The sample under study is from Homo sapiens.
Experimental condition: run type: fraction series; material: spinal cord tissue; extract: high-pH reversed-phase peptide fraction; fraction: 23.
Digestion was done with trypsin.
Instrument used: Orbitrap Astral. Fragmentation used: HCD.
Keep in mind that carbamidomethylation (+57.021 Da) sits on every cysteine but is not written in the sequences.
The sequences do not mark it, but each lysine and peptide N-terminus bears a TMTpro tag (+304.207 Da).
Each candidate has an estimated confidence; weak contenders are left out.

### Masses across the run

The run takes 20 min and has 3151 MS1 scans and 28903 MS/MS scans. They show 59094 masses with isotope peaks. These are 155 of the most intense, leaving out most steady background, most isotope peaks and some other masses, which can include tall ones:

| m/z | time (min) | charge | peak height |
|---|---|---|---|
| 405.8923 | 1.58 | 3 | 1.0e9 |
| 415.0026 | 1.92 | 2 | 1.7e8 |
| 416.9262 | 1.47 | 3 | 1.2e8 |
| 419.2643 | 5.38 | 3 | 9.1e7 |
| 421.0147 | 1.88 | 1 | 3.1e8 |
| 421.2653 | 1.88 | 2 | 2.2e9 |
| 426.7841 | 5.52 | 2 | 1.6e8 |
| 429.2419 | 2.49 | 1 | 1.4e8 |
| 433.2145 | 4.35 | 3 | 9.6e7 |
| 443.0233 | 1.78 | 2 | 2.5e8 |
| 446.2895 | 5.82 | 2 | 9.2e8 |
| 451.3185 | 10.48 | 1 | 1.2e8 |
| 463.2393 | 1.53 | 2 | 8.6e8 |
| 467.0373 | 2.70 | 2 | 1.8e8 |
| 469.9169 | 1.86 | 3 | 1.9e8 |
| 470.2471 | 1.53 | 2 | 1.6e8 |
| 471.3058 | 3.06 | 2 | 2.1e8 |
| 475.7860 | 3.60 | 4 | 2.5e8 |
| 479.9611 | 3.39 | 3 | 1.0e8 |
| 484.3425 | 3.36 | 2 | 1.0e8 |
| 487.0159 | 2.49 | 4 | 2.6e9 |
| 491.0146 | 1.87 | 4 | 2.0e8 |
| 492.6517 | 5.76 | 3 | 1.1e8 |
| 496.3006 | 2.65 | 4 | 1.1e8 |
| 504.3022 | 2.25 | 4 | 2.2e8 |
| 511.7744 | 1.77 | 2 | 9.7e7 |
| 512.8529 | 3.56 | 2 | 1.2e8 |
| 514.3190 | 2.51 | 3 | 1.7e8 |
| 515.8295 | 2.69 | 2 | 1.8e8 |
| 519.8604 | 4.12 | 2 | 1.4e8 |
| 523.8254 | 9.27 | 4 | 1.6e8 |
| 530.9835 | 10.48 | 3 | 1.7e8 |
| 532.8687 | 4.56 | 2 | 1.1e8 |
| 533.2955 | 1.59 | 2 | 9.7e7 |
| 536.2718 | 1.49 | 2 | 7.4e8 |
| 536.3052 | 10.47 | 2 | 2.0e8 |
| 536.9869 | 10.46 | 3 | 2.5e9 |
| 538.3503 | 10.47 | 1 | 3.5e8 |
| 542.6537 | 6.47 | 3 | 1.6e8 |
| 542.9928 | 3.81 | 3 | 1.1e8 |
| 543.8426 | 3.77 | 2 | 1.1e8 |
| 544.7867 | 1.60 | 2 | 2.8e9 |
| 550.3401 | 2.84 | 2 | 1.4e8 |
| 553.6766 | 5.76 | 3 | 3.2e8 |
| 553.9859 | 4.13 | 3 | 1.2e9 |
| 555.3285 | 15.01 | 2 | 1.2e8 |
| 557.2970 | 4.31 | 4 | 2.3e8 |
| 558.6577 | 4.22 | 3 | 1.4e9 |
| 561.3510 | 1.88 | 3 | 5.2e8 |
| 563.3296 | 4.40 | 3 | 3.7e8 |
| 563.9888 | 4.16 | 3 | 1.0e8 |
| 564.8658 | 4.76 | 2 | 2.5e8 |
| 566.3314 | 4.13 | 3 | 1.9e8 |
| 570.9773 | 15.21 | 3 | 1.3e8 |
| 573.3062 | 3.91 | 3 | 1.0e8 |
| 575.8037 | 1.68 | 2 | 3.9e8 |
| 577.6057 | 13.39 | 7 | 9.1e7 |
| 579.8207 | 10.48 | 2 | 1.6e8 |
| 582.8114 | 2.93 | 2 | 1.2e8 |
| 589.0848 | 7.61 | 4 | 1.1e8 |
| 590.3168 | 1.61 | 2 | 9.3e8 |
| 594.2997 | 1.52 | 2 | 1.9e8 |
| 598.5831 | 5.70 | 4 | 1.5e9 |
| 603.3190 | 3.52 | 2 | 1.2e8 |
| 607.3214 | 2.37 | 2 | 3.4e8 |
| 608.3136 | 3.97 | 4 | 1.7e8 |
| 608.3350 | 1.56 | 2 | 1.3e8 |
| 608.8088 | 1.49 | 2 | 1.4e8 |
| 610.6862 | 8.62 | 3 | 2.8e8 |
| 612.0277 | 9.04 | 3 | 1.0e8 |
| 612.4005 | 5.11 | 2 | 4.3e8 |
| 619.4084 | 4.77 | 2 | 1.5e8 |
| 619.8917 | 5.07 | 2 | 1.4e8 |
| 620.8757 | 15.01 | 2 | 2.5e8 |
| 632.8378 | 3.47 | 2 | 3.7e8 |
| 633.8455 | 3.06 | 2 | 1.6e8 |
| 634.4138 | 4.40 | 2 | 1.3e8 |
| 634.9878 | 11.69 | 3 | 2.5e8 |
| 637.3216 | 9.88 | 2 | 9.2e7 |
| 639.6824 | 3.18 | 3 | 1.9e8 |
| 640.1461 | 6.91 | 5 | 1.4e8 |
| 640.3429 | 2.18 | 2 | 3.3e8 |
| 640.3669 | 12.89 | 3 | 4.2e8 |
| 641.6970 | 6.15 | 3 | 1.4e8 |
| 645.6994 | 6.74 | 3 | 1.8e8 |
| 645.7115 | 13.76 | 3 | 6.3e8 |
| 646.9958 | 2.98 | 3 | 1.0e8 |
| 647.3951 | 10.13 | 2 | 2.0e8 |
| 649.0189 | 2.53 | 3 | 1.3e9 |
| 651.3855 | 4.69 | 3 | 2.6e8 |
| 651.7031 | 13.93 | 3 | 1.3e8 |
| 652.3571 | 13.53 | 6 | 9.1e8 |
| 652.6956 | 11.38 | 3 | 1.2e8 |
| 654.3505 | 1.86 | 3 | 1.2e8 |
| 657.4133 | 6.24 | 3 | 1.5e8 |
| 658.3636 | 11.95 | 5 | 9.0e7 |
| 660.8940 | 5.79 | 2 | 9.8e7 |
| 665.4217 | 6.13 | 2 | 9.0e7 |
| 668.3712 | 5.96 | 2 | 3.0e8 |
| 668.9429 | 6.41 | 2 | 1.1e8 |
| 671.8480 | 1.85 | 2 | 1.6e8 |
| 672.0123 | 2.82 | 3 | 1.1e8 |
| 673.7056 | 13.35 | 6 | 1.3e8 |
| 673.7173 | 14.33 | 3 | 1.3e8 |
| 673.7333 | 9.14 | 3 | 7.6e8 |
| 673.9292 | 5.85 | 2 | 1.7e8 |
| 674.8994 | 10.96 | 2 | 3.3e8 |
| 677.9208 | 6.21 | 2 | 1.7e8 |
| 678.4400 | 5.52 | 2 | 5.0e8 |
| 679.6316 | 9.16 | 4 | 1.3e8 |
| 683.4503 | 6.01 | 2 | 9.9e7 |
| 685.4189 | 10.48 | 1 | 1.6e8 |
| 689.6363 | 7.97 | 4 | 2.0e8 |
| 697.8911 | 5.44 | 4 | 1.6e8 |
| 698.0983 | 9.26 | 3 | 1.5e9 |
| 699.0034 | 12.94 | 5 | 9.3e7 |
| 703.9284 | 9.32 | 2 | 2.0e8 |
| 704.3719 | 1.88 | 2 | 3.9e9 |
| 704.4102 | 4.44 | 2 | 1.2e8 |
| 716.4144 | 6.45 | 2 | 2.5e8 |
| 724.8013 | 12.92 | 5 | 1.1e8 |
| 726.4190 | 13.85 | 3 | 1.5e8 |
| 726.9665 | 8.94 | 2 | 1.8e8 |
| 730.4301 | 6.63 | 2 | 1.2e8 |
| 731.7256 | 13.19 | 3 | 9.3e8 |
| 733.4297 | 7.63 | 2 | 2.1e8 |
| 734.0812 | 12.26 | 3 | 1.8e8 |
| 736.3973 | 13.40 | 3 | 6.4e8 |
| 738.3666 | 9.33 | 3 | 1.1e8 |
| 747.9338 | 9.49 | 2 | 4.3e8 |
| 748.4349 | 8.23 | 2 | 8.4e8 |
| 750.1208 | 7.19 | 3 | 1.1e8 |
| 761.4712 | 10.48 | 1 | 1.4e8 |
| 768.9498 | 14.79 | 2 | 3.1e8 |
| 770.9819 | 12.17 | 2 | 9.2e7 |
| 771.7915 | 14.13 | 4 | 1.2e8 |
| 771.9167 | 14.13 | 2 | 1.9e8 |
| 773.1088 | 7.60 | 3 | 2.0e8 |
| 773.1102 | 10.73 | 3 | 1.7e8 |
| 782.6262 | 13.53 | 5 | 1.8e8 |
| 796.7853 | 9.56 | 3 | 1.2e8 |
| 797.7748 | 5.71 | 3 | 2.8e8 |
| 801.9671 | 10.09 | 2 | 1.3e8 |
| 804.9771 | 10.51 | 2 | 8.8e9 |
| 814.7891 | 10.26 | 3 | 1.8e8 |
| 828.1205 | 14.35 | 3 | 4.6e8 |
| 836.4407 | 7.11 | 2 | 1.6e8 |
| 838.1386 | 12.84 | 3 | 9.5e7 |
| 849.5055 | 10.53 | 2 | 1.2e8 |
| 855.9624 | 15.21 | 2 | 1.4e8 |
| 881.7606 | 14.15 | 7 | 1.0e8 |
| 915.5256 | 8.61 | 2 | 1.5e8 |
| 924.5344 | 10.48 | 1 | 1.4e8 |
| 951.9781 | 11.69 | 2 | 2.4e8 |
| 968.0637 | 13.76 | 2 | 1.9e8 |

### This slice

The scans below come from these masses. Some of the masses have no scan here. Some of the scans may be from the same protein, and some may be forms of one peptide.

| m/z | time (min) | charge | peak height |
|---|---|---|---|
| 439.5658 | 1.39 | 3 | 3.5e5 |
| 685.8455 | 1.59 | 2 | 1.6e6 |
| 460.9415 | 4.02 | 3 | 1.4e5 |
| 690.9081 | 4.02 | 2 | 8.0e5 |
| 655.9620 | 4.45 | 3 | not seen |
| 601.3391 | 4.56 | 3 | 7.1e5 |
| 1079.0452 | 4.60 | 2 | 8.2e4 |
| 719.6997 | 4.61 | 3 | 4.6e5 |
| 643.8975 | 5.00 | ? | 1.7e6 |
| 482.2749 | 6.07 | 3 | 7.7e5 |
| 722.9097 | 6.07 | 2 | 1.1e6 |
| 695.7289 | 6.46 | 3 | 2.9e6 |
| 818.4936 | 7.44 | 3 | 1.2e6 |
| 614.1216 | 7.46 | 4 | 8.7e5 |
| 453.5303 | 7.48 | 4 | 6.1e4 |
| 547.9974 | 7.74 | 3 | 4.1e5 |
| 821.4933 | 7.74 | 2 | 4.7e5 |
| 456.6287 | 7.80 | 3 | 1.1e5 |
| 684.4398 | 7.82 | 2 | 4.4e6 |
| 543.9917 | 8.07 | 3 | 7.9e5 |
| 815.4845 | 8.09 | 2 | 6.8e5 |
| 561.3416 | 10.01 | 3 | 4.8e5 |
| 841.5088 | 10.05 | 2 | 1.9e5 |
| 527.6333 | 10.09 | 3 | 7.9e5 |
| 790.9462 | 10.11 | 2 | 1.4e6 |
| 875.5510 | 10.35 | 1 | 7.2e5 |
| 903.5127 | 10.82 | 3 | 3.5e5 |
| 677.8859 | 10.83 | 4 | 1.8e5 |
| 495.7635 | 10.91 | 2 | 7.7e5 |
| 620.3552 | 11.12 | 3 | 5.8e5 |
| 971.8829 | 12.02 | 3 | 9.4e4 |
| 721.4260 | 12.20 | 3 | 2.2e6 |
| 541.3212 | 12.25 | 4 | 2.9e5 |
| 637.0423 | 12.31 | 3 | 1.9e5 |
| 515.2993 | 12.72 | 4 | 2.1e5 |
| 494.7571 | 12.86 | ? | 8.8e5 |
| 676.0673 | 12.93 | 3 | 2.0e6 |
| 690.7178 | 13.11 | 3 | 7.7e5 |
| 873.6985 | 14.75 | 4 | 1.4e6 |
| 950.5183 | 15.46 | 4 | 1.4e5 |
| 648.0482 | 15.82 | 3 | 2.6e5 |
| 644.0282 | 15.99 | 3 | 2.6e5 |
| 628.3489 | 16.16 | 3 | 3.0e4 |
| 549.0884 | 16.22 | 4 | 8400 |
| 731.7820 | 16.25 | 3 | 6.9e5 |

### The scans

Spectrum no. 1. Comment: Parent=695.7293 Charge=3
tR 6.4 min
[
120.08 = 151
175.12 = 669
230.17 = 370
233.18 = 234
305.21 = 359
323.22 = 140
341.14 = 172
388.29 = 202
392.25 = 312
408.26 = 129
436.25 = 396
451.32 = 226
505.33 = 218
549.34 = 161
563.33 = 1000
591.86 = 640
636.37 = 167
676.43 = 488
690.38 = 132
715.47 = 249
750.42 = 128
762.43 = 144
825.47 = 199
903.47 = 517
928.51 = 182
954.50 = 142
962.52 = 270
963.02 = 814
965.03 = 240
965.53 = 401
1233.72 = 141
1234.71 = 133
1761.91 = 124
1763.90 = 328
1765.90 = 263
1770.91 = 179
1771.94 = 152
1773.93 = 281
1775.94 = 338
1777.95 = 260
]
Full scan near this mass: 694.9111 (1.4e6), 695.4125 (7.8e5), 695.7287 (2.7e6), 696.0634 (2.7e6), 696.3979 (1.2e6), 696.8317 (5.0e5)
Likeliest peptide: MLSNKPQDFQIR
Match confidence: 99%
Peak annotations:
ion	m/z
immonium F	120.08
y1	175.12
tag ion	305.21
int PQD	341.14
a1	408.26
b1	436.25
b2	549.34
y4	563.33
b5++	591.86
b3	636.37
b4	750.42
y11++	825.47
y7	903.47

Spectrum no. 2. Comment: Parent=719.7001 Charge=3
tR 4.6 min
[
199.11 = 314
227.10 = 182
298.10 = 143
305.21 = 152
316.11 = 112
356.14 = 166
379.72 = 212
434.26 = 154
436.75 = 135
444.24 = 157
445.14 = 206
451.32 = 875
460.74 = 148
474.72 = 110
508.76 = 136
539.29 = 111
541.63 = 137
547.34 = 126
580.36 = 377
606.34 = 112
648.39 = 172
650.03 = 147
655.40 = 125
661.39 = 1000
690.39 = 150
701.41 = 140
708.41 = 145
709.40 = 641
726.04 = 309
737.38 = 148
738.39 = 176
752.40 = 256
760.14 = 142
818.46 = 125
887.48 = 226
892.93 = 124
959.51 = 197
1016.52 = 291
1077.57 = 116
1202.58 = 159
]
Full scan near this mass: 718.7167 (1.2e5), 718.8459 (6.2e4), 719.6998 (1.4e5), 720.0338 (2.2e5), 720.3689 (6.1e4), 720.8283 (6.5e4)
Likeliest peptide: ELNPEEGEM(+15.99)VEEK
Match confidence: 99%
Peak annotations:
ion	m/z
int PE-CO	199.11
int PE	227.10
int EEG-H2O	298.10
tag ion	305.21
int EEG	316.11
int PEE	356.14
b1	434.26
y1	451.32
b2	547.34
y2	580.36
b3	661.39
y3	709.40
b5	887.48
b6	1016.52
y7-CH4SO	1077.57
b8	1202.58

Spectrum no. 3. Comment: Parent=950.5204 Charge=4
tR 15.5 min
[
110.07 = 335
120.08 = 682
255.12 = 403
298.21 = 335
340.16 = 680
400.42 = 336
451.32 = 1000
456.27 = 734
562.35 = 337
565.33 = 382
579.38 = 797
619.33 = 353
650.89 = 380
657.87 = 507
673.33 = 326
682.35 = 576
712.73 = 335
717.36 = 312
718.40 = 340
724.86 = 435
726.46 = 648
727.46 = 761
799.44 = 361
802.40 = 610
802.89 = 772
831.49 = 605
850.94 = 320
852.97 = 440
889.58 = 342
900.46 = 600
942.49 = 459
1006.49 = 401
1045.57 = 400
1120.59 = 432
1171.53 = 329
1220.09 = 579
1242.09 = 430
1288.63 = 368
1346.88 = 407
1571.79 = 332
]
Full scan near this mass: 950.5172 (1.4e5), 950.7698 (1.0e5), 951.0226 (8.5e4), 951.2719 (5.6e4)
Likeliest peptide: EQGVLTGMNETSAVIIAAPQNFTPSVIFQK
Match confidence: 60%
Peak annotations:
ion	m/z
immonium F	120.08
int IIA	298.21
int PQN	340.16
y1	451.32
y2-NH3	562.35
y2	579.38
b3	619.33
b4	718.40
y3	726.46
b5	831.49
b8	1120.59

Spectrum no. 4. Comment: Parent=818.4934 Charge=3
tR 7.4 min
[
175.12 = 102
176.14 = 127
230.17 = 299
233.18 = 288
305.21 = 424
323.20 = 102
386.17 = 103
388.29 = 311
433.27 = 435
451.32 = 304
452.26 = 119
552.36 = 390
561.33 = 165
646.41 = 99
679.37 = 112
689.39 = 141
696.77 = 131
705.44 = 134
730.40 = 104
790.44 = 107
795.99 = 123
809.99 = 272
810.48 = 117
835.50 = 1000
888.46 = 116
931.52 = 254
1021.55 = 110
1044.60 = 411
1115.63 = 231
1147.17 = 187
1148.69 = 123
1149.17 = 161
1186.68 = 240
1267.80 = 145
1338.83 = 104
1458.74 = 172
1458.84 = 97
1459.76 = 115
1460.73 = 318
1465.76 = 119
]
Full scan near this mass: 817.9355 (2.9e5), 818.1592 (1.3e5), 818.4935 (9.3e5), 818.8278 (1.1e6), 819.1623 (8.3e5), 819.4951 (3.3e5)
Likeliest peptide: QQQEILAAKPWTK
Match confidence: 99%
Peak annotations:
ion	m/z
tag ion	305.21
b1	433.27
y1	451.32
y2	552.36
b2	561.33
b3	689.39
y7++	705.44
b9++	809.99
y4	835.50
b5	931.52
b6	1044.60
b7	1115.63
b8	1186.68
y5	1267.80
y6	1338.83

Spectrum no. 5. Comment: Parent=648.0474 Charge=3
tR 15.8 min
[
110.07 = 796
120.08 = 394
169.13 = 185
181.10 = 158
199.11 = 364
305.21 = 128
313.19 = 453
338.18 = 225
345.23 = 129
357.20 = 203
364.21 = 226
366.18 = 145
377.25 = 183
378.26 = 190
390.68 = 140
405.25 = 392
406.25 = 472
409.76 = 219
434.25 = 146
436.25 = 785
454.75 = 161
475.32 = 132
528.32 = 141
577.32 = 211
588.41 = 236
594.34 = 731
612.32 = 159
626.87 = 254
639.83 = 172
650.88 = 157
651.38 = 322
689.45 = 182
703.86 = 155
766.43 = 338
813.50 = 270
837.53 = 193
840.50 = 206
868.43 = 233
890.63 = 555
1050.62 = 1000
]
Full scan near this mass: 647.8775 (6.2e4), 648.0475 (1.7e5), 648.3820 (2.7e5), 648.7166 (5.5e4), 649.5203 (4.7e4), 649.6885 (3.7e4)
Likeliest peptide: GLLTFVDHLPVTQVV
Match confidence: 65%
Peak annotations:
ion	m/z
immonium H	110.07
immonium F	120.08
tag ion	305.21
int DHL	366.18
b2	475.32
b3	588.41
b8++	594.34
b9++	650.88
b4	689.45
b7	1050.62

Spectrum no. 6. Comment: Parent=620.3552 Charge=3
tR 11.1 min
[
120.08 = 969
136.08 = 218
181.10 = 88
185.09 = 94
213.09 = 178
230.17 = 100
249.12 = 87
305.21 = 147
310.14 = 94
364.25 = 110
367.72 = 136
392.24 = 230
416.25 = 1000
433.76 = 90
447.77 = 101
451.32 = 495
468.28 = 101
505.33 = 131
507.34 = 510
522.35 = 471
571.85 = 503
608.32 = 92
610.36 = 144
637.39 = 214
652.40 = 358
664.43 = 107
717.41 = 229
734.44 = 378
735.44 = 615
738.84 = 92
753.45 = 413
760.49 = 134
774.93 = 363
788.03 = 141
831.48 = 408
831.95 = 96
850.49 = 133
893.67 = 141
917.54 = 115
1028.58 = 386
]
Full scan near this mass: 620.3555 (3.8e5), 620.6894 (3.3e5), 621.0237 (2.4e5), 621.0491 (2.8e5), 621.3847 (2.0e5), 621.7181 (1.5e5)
Likeliest peptide: SLFTFQPPDAK
Match confidence: 99%
Peak annotations:
ion	m/z
immonium F	120.08
int PD-CO	185.09
int PD	213.09
int FT	249.12
tag ion	305.21
int PPD	310.14
a1	364.25
y4++	367.72
b1	392.24
y5++	416.25
y1	451.32
b2	505.33
y2	522.35
y3	637.39
b3	652.40
y4-NH3	717.41
y4	734.44
b4-H2O	735.44
b4	753.45
y5	831.48
b6	1028.58

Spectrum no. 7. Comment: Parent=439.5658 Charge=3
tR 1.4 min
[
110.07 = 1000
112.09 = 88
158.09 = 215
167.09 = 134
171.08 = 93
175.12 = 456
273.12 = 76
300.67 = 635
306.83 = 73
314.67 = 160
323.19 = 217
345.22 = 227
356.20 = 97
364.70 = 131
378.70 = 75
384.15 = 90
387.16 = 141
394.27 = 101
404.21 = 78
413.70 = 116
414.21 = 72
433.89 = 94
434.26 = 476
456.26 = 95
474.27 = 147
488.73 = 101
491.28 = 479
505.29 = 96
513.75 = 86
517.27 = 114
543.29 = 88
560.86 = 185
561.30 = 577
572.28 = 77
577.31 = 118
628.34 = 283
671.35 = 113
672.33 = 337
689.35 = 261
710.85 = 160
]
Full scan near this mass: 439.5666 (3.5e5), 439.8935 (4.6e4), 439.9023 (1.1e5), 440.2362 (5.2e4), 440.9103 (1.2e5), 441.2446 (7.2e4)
Likeliest peptide: EGHQSEGLR
Match confidence: 99%
Peak annotations:
ion	m/z
immonium H	110.07
immonium R-NH3	112.09
y1-NH3	158.09
y1	175.12
b3++	314.67
y3	345.22
b4++	378.70
b5-NH3++	413.70
parent-NH3+++	433.89
b1	434.26
y4-H2O	456.26
y4	474.27
b2	491.28
y5-H2O	543.29
y5	561.30
b3	628.34
y6-H2O	671.35
y6-NH3	672.33
y6	689.35

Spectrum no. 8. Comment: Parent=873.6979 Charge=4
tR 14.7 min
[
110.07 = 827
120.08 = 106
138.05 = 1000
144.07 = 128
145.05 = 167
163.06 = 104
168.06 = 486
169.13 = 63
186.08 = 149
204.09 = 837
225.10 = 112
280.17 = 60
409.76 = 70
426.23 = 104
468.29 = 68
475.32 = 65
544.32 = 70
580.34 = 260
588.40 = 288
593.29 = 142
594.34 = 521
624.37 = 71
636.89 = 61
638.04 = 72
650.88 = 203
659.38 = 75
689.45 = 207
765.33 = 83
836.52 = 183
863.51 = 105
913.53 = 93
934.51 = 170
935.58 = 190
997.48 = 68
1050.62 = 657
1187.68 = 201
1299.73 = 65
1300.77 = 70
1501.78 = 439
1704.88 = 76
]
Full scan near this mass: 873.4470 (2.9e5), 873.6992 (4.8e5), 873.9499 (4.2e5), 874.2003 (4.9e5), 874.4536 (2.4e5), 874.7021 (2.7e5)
Likeliest peptide: GLLTFVDHLPVTQVVIGDTN(+892.32)R with an M+1 precursor
Match confidence: 90%
Peak annotations:
ion	m/z
immonium H	110.07
immonium F	120.08
HexNAc fragment	138.05
HexNAc fragment	144.07
HexNAc-2H2O	168.06
HexNAc-H2O	186.08
HexNAc	204.09
int PVTQ	426.23
b2	475.32
b3	588.40
b8++	594.34
int PVTQVV	624.37
b9++	650.88
b4	689.45
b5	836.52
b13++	863.51
Y1+++	934.51
b6	935.58
b7	1050.62
b8	1187.68
Y0++	1299.73
b9	1300.77

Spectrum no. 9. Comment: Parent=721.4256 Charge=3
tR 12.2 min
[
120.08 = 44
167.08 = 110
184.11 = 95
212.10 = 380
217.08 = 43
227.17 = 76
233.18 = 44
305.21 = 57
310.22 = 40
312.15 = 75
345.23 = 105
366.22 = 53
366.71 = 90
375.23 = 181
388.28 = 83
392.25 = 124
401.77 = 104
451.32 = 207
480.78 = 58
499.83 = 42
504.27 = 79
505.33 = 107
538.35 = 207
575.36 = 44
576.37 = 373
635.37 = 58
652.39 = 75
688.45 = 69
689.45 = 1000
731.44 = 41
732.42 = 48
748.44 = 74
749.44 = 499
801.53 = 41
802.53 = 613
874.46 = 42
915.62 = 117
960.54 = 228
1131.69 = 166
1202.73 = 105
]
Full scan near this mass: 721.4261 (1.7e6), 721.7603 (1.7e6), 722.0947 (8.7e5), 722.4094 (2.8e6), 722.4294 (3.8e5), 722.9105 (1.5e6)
Likeliest peptide: SIALLLTDAPNPNSK
Match confidence: 99%
Peak annotations:
ion	m/z
int PN-CO	184.11
int PN	212.10
int TD	217.08
int LL	227.17
tag ion	305.21
y4-H2O++	366.22
y4-NH3++	366.71
y4++	375.23
b1	392.25
y1	451.32
y6++	480.78
b2	505.33
y2	538.35
b3	576.37
y3-NH3	635.37
y3	652.39
b4	689.45
y4-H2O	731.44
y4-NH3	732.42
y4	749.44
b5	802.53
b6	915.62
y6	960.54
b8	1131.69
b9	1202.73

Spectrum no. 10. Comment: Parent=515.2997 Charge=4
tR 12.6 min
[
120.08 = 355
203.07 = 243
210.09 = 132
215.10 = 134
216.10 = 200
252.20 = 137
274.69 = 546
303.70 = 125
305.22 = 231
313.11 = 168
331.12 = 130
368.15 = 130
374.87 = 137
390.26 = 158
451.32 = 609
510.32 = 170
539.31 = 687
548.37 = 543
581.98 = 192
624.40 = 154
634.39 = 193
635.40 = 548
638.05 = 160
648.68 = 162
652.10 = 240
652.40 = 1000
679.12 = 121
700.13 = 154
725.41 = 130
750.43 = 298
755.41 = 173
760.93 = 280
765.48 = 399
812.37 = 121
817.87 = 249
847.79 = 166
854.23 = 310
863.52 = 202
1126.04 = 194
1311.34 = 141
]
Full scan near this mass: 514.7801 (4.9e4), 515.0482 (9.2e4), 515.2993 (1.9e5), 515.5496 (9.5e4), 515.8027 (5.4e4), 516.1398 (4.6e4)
Likeliest peptide: FSLLVDSQLDSPK with an M+1 precursor
Match confidence: 99%
Peak annotations:
ion	m/z
immonium F	120.08
int DS	203.07
int VD	215.10
int SQ	216.10
y2++	274.69
tag ion	305.22
int DSQ-H2O	313.11
int DSQ	331.12
y1	451.32
b2	539.31
y2	548.37
a3	624.40
b3-H2O	634.39
y3	635.40
b3	652.40
y4	750.43
b4	765.48
y5	863.52

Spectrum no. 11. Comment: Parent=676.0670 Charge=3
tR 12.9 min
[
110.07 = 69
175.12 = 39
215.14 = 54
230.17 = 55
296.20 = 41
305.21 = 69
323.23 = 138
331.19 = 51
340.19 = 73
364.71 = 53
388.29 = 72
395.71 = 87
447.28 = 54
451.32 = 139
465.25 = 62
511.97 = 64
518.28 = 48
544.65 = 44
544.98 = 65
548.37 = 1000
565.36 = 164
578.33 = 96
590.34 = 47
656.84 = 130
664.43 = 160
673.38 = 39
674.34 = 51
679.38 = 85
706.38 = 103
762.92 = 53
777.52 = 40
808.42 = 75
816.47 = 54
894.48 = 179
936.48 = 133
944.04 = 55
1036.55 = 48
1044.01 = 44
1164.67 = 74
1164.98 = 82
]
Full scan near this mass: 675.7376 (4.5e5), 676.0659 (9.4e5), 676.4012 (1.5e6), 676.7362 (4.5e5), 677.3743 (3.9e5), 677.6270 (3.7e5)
Likeliest peptide: CITEQVLTLVNK
Match confidence: 99%
Peak annotations:
ion	m/z
tag ion	305.21
y1	451.32
b1	465.25
y2	565.36
b2	578.33
y3	664.43
b3	679.38
y4	777.52
b4	808.42
b5	936.48

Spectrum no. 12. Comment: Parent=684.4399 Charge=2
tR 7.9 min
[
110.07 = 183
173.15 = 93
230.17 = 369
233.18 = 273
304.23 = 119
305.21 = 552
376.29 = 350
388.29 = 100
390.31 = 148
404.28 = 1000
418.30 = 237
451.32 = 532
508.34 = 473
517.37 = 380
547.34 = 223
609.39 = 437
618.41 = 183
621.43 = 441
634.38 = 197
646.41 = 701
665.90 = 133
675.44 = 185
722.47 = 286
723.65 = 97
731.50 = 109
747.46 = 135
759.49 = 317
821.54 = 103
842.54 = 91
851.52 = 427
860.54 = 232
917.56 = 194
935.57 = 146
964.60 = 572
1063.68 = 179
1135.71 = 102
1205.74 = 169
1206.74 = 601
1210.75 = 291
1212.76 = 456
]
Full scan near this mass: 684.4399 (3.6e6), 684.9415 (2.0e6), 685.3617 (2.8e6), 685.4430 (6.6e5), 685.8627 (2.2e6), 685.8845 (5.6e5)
Likeliest peptide: VLELTGK
Match confidence: 85%
Peak annotations:
ion	m/z
tag ion	305.21
a1	376.29
b1	404.28
y1	451.32
y2	508.34
b2	517.37
y3	609.39
a3	618.41
b3	646.41
parent-H2O++	675.44
y4	722.47
a4	731.50
b4	759.49
b5-H2O	842.54
y5	851.52
b5	860.54
b6	917.56
y6	964.60

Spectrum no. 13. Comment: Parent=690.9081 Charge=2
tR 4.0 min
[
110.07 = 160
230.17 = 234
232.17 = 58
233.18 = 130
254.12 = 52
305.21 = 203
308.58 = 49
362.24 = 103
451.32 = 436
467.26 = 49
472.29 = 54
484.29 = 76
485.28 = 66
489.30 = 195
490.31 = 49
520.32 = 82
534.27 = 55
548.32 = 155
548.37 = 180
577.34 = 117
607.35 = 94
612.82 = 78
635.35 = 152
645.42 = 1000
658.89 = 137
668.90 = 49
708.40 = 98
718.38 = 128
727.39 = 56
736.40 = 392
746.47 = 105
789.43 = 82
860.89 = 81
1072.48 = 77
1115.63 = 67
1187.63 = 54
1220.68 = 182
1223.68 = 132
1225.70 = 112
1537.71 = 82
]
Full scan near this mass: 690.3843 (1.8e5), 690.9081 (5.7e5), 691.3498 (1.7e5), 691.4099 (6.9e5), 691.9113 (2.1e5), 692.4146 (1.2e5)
Likeliest peptide: GWSTPPK
Match confidence: 99%
Peak annotations:
ion	m/z
tag ion	305.21
b1	362.24
y1	451.32
a2	520.32
b2	548.32
y2	548.37
a3	607.35
b3	635.35
y3	645.42
a4	708.40
b4-H2O	718.38
b4	736.40
y4	746.47

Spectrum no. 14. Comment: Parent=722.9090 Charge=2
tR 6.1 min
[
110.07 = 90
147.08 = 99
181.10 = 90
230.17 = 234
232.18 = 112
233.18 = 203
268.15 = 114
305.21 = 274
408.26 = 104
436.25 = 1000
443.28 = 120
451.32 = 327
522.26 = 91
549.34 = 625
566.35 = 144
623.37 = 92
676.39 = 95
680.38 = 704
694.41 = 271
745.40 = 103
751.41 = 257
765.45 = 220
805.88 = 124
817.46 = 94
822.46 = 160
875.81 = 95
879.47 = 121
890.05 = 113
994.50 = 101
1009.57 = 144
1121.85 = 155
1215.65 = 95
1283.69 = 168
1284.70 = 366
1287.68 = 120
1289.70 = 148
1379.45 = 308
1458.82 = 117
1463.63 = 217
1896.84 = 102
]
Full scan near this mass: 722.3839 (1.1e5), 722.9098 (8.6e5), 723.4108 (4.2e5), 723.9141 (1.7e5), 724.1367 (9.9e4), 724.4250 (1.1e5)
Likeliest peptide: MLMAAGDK
Match confidence: 99%
Peak annotations:
ion	m/z
tag ion	305.21
a1	408.26
b1	436.25
y1	451.32
b2	549.34
y2	566.35
y3	623.37
y4-H2O	676.39
b3	680.38
y4	694.41
b4	751.41
y5	765.45
b6	879.47
b7	994.50
y7	1009.57

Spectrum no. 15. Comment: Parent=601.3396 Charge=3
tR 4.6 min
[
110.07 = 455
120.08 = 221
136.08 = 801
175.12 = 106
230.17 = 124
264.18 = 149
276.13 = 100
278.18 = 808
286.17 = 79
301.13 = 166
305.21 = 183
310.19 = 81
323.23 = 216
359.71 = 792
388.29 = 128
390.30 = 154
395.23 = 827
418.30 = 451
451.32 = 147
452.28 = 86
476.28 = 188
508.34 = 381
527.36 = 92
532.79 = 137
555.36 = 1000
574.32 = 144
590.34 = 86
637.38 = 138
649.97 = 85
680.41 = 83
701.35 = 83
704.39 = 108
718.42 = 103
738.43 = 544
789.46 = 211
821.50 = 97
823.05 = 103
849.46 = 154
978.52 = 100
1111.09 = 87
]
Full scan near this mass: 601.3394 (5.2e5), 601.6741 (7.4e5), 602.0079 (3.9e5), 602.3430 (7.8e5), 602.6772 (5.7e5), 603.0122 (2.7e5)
Likeliest peptide: LHYAFQTEGK
Match confidence: 99%
Peak annotations:
ion	m/z
immonium H	110.07
immonium F	120.08
immonium Y	136.08
int FQ	276.13
b2++	278.18
int HY	301.13
tag ion	305.21
y3-H2O++	310.19
b3++	359.71
a1	390.30
b4++	395.23
b1	418.30
y1	451.32
y2	508.34
a2	527.36
b6++	532.79
b2	555.36
b7-H2O++	574.32
y3	637.38
b3	718.42
y4	738.43
b4	789.46
y5-NH3	849.46

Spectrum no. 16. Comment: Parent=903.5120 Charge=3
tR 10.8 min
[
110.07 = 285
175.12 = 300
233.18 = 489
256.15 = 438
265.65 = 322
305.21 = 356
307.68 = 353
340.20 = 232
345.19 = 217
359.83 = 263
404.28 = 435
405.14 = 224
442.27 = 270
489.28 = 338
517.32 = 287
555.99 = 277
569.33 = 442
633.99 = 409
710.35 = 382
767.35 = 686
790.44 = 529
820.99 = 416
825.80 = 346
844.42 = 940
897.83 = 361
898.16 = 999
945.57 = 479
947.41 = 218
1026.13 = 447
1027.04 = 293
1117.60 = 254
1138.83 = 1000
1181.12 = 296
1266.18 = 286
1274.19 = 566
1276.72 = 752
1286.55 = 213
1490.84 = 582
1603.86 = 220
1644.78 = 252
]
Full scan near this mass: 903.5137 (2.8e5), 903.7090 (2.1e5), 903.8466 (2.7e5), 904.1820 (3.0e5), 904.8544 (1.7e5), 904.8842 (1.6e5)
Likeliest peptide: VNNLSLCLTLKPEENLSR
Match confidence: 90%
Peak annotations:
ion	m/z
y1	175.12
tag ion	305.21
b1	404.28
y4	489.28
y7	844.42
parent-NH3+++	897.83
b6	945.57
y8	1276.72
y10	1490.84

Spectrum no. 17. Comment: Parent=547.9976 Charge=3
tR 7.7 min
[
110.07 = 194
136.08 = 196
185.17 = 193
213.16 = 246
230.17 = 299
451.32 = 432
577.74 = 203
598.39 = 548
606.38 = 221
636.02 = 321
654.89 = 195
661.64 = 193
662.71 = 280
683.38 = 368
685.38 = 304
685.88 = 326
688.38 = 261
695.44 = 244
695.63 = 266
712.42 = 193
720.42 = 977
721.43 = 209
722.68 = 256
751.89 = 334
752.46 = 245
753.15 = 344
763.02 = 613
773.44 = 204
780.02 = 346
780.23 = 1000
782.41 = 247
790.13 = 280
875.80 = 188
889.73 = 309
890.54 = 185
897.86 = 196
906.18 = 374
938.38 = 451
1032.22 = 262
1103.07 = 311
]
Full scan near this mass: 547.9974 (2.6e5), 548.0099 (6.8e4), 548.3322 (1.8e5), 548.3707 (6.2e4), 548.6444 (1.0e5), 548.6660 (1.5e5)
Likeliest peptide: STLNVAGPFK
Match confidence: 99%
Peak annotations:
ion	m/z
y1	451.32
y2	598.39
b3	606.38
y3	695.44
b4	720.42
y4	752.46
b6	890.54

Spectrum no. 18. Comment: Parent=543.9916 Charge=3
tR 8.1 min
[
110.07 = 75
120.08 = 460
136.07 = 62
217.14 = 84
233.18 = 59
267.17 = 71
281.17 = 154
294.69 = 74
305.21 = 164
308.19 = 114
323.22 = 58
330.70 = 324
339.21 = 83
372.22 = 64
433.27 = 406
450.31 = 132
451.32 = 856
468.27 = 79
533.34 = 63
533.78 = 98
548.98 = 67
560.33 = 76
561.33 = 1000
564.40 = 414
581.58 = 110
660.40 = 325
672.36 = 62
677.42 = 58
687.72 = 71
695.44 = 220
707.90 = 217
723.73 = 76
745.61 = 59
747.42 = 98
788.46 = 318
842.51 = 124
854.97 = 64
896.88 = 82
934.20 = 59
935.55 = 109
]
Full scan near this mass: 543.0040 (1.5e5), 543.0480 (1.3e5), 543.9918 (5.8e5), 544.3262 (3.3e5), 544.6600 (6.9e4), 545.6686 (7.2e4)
Likeliest peptide: QQVQFMLK
Match confidence: 99%
Peak annotations:
ion	m/z
immonium F	120.08
tag ion	305.21
b1	433.27
y1	451.32
a2	533.34
b2	561.33
y2	564.40
b3	660.40
y3	695.44
b4	788.46
y4	842.51

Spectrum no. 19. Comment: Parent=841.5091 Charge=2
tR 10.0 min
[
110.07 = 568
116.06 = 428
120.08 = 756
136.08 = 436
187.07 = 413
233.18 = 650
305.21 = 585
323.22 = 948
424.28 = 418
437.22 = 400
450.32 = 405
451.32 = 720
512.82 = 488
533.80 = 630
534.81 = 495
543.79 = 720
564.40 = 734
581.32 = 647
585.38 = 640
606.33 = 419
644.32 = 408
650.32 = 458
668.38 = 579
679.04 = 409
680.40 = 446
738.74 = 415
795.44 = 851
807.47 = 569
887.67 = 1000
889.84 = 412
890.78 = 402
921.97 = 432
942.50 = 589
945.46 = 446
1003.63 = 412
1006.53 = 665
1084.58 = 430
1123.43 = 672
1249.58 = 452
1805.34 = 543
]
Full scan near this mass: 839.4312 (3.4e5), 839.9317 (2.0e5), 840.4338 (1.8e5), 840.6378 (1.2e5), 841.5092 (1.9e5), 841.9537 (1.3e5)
Likeliest peptide: FEVNPNLIK
Match confidence: 95%
Peak annotations:
ion	m/z
immonium F	120.08
tag ion	305.21
a1	424.28
y1	451.32
y2	564.40
b2	581.32
b3	680.40

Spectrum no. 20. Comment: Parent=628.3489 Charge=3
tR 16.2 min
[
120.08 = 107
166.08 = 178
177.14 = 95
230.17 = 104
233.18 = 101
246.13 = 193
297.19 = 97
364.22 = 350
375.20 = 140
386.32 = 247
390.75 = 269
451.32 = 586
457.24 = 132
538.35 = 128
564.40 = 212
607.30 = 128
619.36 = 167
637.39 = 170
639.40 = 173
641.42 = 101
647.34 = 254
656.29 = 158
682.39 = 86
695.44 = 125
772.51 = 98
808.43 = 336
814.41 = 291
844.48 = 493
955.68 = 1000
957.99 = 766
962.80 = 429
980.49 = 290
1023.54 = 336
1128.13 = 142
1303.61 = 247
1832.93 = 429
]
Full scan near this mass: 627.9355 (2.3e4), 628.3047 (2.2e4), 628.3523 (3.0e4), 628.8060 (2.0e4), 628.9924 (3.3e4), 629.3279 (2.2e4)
Likeliest peptide: unassigned

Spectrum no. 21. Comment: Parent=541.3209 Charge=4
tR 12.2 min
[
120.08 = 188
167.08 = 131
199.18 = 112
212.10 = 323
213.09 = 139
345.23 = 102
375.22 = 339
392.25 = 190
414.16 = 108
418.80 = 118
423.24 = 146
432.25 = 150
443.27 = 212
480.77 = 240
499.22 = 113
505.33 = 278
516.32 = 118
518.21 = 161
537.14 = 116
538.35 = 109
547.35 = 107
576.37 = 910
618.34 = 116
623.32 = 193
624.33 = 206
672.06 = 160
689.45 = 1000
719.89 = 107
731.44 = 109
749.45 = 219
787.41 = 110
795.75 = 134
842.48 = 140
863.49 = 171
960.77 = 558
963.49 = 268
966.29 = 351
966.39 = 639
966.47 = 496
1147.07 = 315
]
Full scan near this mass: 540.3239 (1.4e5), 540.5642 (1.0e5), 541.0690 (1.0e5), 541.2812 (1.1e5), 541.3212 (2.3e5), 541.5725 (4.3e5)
The same neutral mass as scan 9, at another charge and at about the same time. Shared peaks include that scan's b1, b2, b3, b4, y2, y4, y4++ and y6++.
Likeliest peptide: SIALLLTDAPNPNSK
Match confidence: 99%
Peak annotations:
ion	m/z
int PN	212.10
y4++	375.22
b1	392.25
y5-H2O++	423.24
y5++	432.25
y6++	480.77
b2	505.33
y2	538.35
b3	576.37
y9++	624.33
b4	689.45
y4-H2O	731.44
y4	749.45
y5	863.49

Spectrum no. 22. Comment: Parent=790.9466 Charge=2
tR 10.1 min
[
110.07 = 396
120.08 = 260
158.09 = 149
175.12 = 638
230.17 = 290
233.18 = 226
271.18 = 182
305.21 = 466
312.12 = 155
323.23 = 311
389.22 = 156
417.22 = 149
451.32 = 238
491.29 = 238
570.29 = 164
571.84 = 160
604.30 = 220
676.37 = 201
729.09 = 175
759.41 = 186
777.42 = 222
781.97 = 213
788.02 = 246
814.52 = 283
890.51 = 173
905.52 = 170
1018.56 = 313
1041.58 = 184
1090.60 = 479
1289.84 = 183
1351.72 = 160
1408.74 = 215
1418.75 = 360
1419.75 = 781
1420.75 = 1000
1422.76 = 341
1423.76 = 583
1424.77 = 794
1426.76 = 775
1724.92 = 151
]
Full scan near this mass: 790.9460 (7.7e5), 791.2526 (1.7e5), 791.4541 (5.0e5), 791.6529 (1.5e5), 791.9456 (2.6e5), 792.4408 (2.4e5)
Likeliest peptide: WGQTLQFQLR
Match confidence: 99%
Peak annotations:
ion	m/z
immonium F	120.08
y1-NH3	158.09
y1	175.12
y2-NH3	271.18
tag ion	305.21
int LQF	389.22
b1	491.29
b3	676.37
b4-H2O	759.41
b4	777.42
b5	890.51
y7	905.52
b6	1018.56
y9	1090.60

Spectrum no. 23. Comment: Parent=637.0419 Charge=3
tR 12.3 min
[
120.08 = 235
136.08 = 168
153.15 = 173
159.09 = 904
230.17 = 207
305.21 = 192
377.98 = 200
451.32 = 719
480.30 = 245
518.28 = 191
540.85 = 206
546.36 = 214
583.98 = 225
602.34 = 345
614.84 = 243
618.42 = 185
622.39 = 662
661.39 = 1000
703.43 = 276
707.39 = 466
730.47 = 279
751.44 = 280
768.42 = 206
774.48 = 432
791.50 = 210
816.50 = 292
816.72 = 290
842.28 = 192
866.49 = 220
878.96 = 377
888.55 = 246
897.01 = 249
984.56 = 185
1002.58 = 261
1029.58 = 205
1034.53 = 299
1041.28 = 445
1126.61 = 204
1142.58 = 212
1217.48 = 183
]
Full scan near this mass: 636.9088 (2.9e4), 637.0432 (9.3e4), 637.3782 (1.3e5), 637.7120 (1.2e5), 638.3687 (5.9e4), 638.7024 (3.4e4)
Likeliest peptide: LQDLR(+0.98)AWVGNK
Match confidence: 90%
Peak annotations:
ion	m/z
immonium W	159.09
y1	451.32
b2	546.36
y3	622.39
b3	661.39
b4	774.48
b6-H2O	984.56
b6	1002.58

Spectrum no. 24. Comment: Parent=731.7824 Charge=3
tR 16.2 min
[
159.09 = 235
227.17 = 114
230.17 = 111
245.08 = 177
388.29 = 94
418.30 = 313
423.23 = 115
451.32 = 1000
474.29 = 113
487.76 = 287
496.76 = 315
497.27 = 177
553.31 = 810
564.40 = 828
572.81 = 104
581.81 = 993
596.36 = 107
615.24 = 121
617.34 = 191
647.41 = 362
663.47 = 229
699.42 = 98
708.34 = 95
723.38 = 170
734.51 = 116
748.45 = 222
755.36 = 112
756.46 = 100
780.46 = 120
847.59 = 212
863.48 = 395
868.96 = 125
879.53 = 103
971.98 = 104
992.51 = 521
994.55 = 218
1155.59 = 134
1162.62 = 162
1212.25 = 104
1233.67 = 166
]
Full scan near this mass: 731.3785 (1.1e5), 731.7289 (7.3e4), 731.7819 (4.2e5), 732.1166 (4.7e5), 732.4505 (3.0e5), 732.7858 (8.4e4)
Likeliest peptide: LTQTDELGALLAVLK
Match confidence: 99%
Peak annotations:
ion	m/z
int LL	227.17
int DE	245.08
b1	418.30
y1	451.32
y2	564.40
b3	647.41
y3	663.47
y4	734.51
b4	748.45
y5	847.59
b5	863.48
y14-H2O++	879.53
b6	992.51
b8	1162.62
b9	1233.67

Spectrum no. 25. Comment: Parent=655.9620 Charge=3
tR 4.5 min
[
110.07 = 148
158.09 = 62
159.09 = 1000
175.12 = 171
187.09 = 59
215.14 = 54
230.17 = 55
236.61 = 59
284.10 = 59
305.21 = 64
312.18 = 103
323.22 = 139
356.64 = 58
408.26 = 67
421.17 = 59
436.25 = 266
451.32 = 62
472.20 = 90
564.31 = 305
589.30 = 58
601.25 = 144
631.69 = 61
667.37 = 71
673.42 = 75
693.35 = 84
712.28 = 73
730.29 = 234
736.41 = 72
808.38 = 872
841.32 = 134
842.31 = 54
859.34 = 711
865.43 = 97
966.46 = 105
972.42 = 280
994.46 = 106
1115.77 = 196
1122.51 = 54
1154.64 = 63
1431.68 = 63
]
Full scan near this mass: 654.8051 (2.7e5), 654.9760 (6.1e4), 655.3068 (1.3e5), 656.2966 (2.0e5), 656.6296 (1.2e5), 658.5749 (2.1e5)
Likeliest peptide: MQEDWIEEECHR
Match confidence: 99%
Peak annotations:
ion	m/z
immonium H	110.07
y1-NH3	158.09
immonium W	159.09
y1	175.12
y3++	236.61
tag ion	305.21
y2	312.18
y5-H2O++	356.64
a1	408.26
y6-H2O++	421.17
b1	436.25
y3	472.20
b2	564.31
y4	601.25
b3	693.35
y5-H2O	712.28
y5	730.29
b4	808.38
y6-H2O	841.32
y6-NH3	842.31
y6	859.34
a5	966.46
y7	972.42
b5	994.46

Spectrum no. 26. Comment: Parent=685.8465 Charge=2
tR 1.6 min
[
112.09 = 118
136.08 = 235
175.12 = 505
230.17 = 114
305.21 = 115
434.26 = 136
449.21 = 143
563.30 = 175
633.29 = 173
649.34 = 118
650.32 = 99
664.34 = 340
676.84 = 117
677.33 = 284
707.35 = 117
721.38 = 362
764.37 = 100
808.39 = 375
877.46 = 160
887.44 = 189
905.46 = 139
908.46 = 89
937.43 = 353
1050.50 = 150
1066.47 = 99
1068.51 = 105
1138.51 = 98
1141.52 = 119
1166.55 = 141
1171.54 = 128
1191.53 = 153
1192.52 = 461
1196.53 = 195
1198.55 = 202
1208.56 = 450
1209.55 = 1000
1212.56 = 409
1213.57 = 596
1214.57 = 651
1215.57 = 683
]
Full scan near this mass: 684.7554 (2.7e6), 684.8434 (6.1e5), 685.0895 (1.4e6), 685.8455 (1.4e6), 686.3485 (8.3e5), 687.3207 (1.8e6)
Likeliest peptide: EETGPSYQR
Match confidence: 99%
Peak annotations:
ion	m/z
immonium R-NH3	112.09
immonium Y	136.08
y1	175.12
tag ion	305.21
b1	434.26
y3-NH3	449.21
b2	563.30
y5-NH3	633.29
y5	650.32
b3	664.34
parent-H2O++	676.84
parent-NH3++	677.33
y6	707.35
b4	721.38
y7	808.39
a6	877.46
b6-H2O	887.44
b6	905.46
y8	937.43
b7-H2O	1050.50
b7	1068.51

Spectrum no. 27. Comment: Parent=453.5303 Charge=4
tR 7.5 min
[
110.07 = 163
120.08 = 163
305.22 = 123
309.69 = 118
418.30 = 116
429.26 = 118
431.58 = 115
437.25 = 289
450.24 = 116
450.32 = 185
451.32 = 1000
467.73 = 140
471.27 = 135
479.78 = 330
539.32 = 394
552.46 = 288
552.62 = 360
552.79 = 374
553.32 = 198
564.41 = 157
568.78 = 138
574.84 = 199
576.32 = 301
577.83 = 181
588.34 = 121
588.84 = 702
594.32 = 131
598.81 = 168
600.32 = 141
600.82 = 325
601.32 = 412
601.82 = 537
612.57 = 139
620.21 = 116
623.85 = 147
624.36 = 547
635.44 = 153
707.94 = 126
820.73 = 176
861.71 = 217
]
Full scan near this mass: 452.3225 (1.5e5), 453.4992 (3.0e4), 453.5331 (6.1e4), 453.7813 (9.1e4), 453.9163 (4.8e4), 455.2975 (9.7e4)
Likeliest peptide: RIPADTFAALK
Match confidence: 99%
Peak annotations:
ion	m/z
immonium F	120.08
b5++	429.26
y1	451.32
b6-NH3++	471.27
b6++	479.78
b7++	553.32
y2	564.41
b8++	588.84
b9++	624.36
y3	635.44

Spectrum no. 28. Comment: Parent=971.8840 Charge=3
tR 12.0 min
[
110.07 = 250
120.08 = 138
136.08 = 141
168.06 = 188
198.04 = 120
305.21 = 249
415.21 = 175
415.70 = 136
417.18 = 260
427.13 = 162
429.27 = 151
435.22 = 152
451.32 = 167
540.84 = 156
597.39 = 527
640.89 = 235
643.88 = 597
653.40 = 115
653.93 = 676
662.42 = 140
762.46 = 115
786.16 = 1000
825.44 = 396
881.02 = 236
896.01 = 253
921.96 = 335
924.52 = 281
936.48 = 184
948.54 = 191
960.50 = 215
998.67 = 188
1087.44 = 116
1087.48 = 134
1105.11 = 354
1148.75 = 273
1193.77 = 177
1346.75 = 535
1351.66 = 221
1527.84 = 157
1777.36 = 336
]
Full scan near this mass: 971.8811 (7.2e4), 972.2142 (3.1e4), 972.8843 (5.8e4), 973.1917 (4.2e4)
Likeliest peptide: KLETLLHSMEVAQN(+0.98)GMAK
Match confidence: 70%
Peak annotations:
ion	m/z
immonium H	110.07
tag ion	305.21
y1	451.32
b4++	540.84
b5++	597.39
y3	653.40
b6++	653.93
y5	825.44
b10++	896.01
y6-NH3	936.48
b5	1193.77

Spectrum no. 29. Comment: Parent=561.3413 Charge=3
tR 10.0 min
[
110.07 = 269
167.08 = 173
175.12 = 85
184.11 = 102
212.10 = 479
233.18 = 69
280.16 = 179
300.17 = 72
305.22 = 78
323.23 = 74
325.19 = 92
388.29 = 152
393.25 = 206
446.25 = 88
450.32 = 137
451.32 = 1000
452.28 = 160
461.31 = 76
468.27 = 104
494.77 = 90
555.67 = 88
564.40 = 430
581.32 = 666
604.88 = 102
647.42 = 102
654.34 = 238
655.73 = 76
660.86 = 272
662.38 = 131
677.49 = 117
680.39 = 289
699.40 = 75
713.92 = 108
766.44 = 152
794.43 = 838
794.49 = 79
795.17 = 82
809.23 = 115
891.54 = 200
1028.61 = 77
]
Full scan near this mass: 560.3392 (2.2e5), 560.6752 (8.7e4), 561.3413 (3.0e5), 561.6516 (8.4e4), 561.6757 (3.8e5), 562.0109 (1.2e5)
The same neutral mass as scan 19, at another charge and at about the same time. Recurring here: that scan's b2, b3, y1 and y2.
Likeliest peptide: FEVNPNLIK
Match confidence: 99%
Peak annotations:
ion	m/z
int NP-CO	184.11
int NP	212.10
int PNL	325.19
y1	451.32
b1	452.28
parent-NH3+++	555.67
y2	564.40
b2	581.32
b3-H2O	662.38
y3	677.49
b3	680.39
a4	766.44
b4	794.43

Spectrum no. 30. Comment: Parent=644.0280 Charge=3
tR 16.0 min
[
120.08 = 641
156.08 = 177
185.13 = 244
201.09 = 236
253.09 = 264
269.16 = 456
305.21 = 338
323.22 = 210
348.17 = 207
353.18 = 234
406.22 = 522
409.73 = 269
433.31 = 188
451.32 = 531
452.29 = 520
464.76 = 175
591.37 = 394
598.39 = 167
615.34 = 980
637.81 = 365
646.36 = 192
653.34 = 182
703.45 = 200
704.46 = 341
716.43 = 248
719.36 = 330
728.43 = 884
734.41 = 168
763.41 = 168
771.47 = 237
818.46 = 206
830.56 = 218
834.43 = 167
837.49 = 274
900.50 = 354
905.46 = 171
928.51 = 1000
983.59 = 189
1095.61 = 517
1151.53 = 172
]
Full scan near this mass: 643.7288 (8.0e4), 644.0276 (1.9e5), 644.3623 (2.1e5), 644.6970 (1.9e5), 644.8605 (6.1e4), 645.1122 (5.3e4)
Likeliest peptide: FYLAELALALDHLH
Match confidence: 99%
Peak annotations:
ion	m/z
immonium F	120.08
y1	156.08
int LA	185.13
int AE	201.09
int DH	253.09
y2	269.16
tag ion	305.21
y6++	353.18
y3	406.22
y7++	409.73
b1	452.29
b2	615.34
b3	728.43
y7	818.46
b5	928.51

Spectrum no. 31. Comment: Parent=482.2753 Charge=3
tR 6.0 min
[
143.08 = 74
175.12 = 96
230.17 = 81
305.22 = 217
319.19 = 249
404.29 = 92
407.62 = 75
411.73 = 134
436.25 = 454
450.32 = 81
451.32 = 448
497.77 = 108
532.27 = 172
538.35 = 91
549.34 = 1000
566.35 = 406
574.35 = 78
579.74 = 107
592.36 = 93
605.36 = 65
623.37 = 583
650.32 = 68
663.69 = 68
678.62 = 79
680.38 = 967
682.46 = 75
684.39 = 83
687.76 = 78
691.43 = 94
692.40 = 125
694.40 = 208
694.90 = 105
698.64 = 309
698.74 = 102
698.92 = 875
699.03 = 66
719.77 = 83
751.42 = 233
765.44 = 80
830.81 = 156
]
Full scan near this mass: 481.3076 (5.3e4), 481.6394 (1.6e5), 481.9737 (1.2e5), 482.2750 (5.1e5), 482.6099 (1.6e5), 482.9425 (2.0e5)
The same neutral mass as scan 14, at another charge and at about the same time. The peaks in common include that scan's b2, b3, b4, y1, y2, y3, y4 and y5.
Likeliest peptide: MLMAAGDK
Match confidence: 99%
Peak annotations:
ion	m/z
int AA	143.08
tag ion	305.22
b1	436.25
y1	451.32
b2	549.34
y2	566.35
y3-H2O	605.36
y3	623.37
b3	680.38
y4	694.40
b4	751.42
y5	765.44

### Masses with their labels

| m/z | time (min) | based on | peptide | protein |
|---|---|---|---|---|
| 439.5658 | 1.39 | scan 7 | EGHQSEGLR | PLCD3 |
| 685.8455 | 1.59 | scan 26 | EETGPSYQR | SYNPO2 |
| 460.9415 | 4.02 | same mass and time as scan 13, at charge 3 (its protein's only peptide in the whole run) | GWSTPPK | CFHR1 (or a close relative) (rests on one peptide) |
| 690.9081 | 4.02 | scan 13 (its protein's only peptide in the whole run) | GWSTPPK | CFHR1 (or a close relative) (rests on one peptide) |
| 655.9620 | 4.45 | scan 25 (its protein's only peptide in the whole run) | MQEDWIEEECHR | SNPH (rests on one peptide) |
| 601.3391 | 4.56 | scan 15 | LHYAFQTEGK | RPS6KA3 (or a close relative) |
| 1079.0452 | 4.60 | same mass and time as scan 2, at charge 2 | ELNPEEGEM(+15.99)VEEK | MACF1 |
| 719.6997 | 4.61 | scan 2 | ELNPEEGEM(+15.99)VEEK | MACF1 |
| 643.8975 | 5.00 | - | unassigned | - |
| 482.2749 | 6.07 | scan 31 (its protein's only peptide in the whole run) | MLMAAGDK | PVALB (rests on one peptide) |
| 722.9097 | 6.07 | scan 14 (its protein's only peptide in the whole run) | MLMAAGDK | PVALB (rests on one peptide) |
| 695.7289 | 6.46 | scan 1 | MLSNKPQDFQIR | MYOF |
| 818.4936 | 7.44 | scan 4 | QQQEILAAKPWTK | COPS5 |
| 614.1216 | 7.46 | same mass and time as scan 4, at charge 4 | QQQEILAAKPWTK | COPS5 |
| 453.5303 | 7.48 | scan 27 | RIPADTFAALK | IQGAP1 |
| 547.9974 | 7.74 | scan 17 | STLNVAGPFK | SYNPO2 |
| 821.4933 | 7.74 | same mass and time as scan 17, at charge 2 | STLNVAGPFK | SYNPO2 |
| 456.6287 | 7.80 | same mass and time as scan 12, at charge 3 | VLELTGK | GATD3 |
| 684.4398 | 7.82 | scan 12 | VLELTGK | GATD3 |
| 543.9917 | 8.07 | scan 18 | QQVQFMLK | MACF1 |
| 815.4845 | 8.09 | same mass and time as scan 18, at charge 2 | QQVQFMLK | MACF1 |
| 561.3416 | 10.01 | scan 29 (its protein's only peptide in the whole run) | FEVNPNLIK | CTPS2 (rests on one peptide) |
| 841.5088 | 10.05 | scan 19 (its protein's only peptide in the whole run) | FEVNPNLIK | CTPS2 (rests on one peptide) |
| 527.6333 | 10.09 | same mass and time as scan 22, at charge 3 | WGQTLQFQLR | PLCD3 |
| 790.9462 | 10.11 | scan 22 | WGQTLQFQLR | PLCD3 |
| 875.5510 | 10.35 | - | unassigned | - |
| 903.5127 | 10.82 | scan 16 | VNNLSLCLTLKPEENLSR | MACF1 |
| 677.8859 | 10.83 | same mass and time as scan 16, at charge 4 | VNNLSLCLTLKPEENLSR | MACF1 |
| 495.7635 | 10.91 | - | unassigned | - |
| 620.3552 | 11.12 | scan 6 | SLFTFQPPDAK | SYNPO2 |
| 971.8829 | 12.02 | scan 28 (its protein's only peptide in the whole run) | KLETLLHSMEVAQN(+0.98)GMAK (uncertain) | SNPH, if the peptide is right (rests on one peptide) |
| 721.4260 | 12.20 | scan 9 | SIALLLTDAPNPNSK | SYNPO2 |
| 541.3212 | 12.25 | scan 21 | SIALLLTDAPNPNSK | SYNPO2 |
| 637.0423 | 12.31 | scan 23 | LQDLR(+0.98)AWVGNK | MACF1 |
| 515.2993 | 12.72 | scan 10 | FSLLVDSQLDSPK with an M+1 precursor | CNTNAP1 |
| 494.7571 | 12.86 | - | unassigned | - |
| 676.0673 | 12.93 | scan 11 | CITEQVLTLVNK | RPN1 |
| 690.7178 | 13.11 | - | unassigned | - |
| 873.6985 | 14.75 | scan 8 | GLLTFVDHLPVTQVVIGDTN(+892.32)R with an M+1 precursor | CNTNAP1 |
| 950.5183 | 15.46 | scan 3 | EQGVLTGMNETSAVIIAAPQNFTPSVIFQK (uncertain) | AP3B1, if the peptide is right |
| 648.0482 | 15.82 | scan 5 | GLLTFVDHLPVTQVV (uncertain) | CNTNAP1, if the peptide is right |
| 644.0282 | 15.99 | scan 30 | FYLAELALALDHLH | RPS6KA3 (or a close relative) |
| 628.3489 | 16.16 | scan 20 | unassigned | - |
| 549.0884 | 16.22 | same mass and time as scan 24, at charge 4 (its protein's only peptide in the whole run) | LTQTDELGALLAVLK | HEATR6 (rests on one peptide) |
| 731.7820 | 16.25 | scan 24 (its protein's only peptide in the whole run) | LTQTDELGALLAVLK | HEATR6 (rests on one peptide) |

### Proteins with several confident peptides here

- Scans 2, 16, 18 and 23: 4 peptides of Microtubule-actin cross-linking factor 1, isoforms 1/2/3/4/5 (MACF1, Q9UPN3). These scans cover residues 3079-3096, 3496-3506, 4618-4625 and 5849-5861 of its 7388 residues.
- Scans 6, 9, 17, 21 and 26: 4 peptides of Synaptopodin-2 (SYNPO2, Q9UMS6). These scans cover residues 158-166, 378-392, 820-829 and 975-985 of its 1093 residues.
- Scans 7 and 22: 2 peptides of 1-phosphatidylinositol 4,5-bisphosphate phosphodiesterase delta-3 (PLCD3, Q8N3E9). These scans cover residues 119-127 and 716-725 of its 789 residues.
- Scans 8 and 10: 2 peptides of Contactin-associated protein 1 (CNTNAP1, P78357). These scans cover residues 744-764 and 1169-1181 of its 1384 residues. Scan 5 may belong here too.
- Scans 15 and 30: 2 peptides of Ribosomal protein S6 kinase alpha-3 (RPS6KA3, P51812). These scans cover residues 133-142 and 172-185 of its 740 residues. Each could also come from a close relative.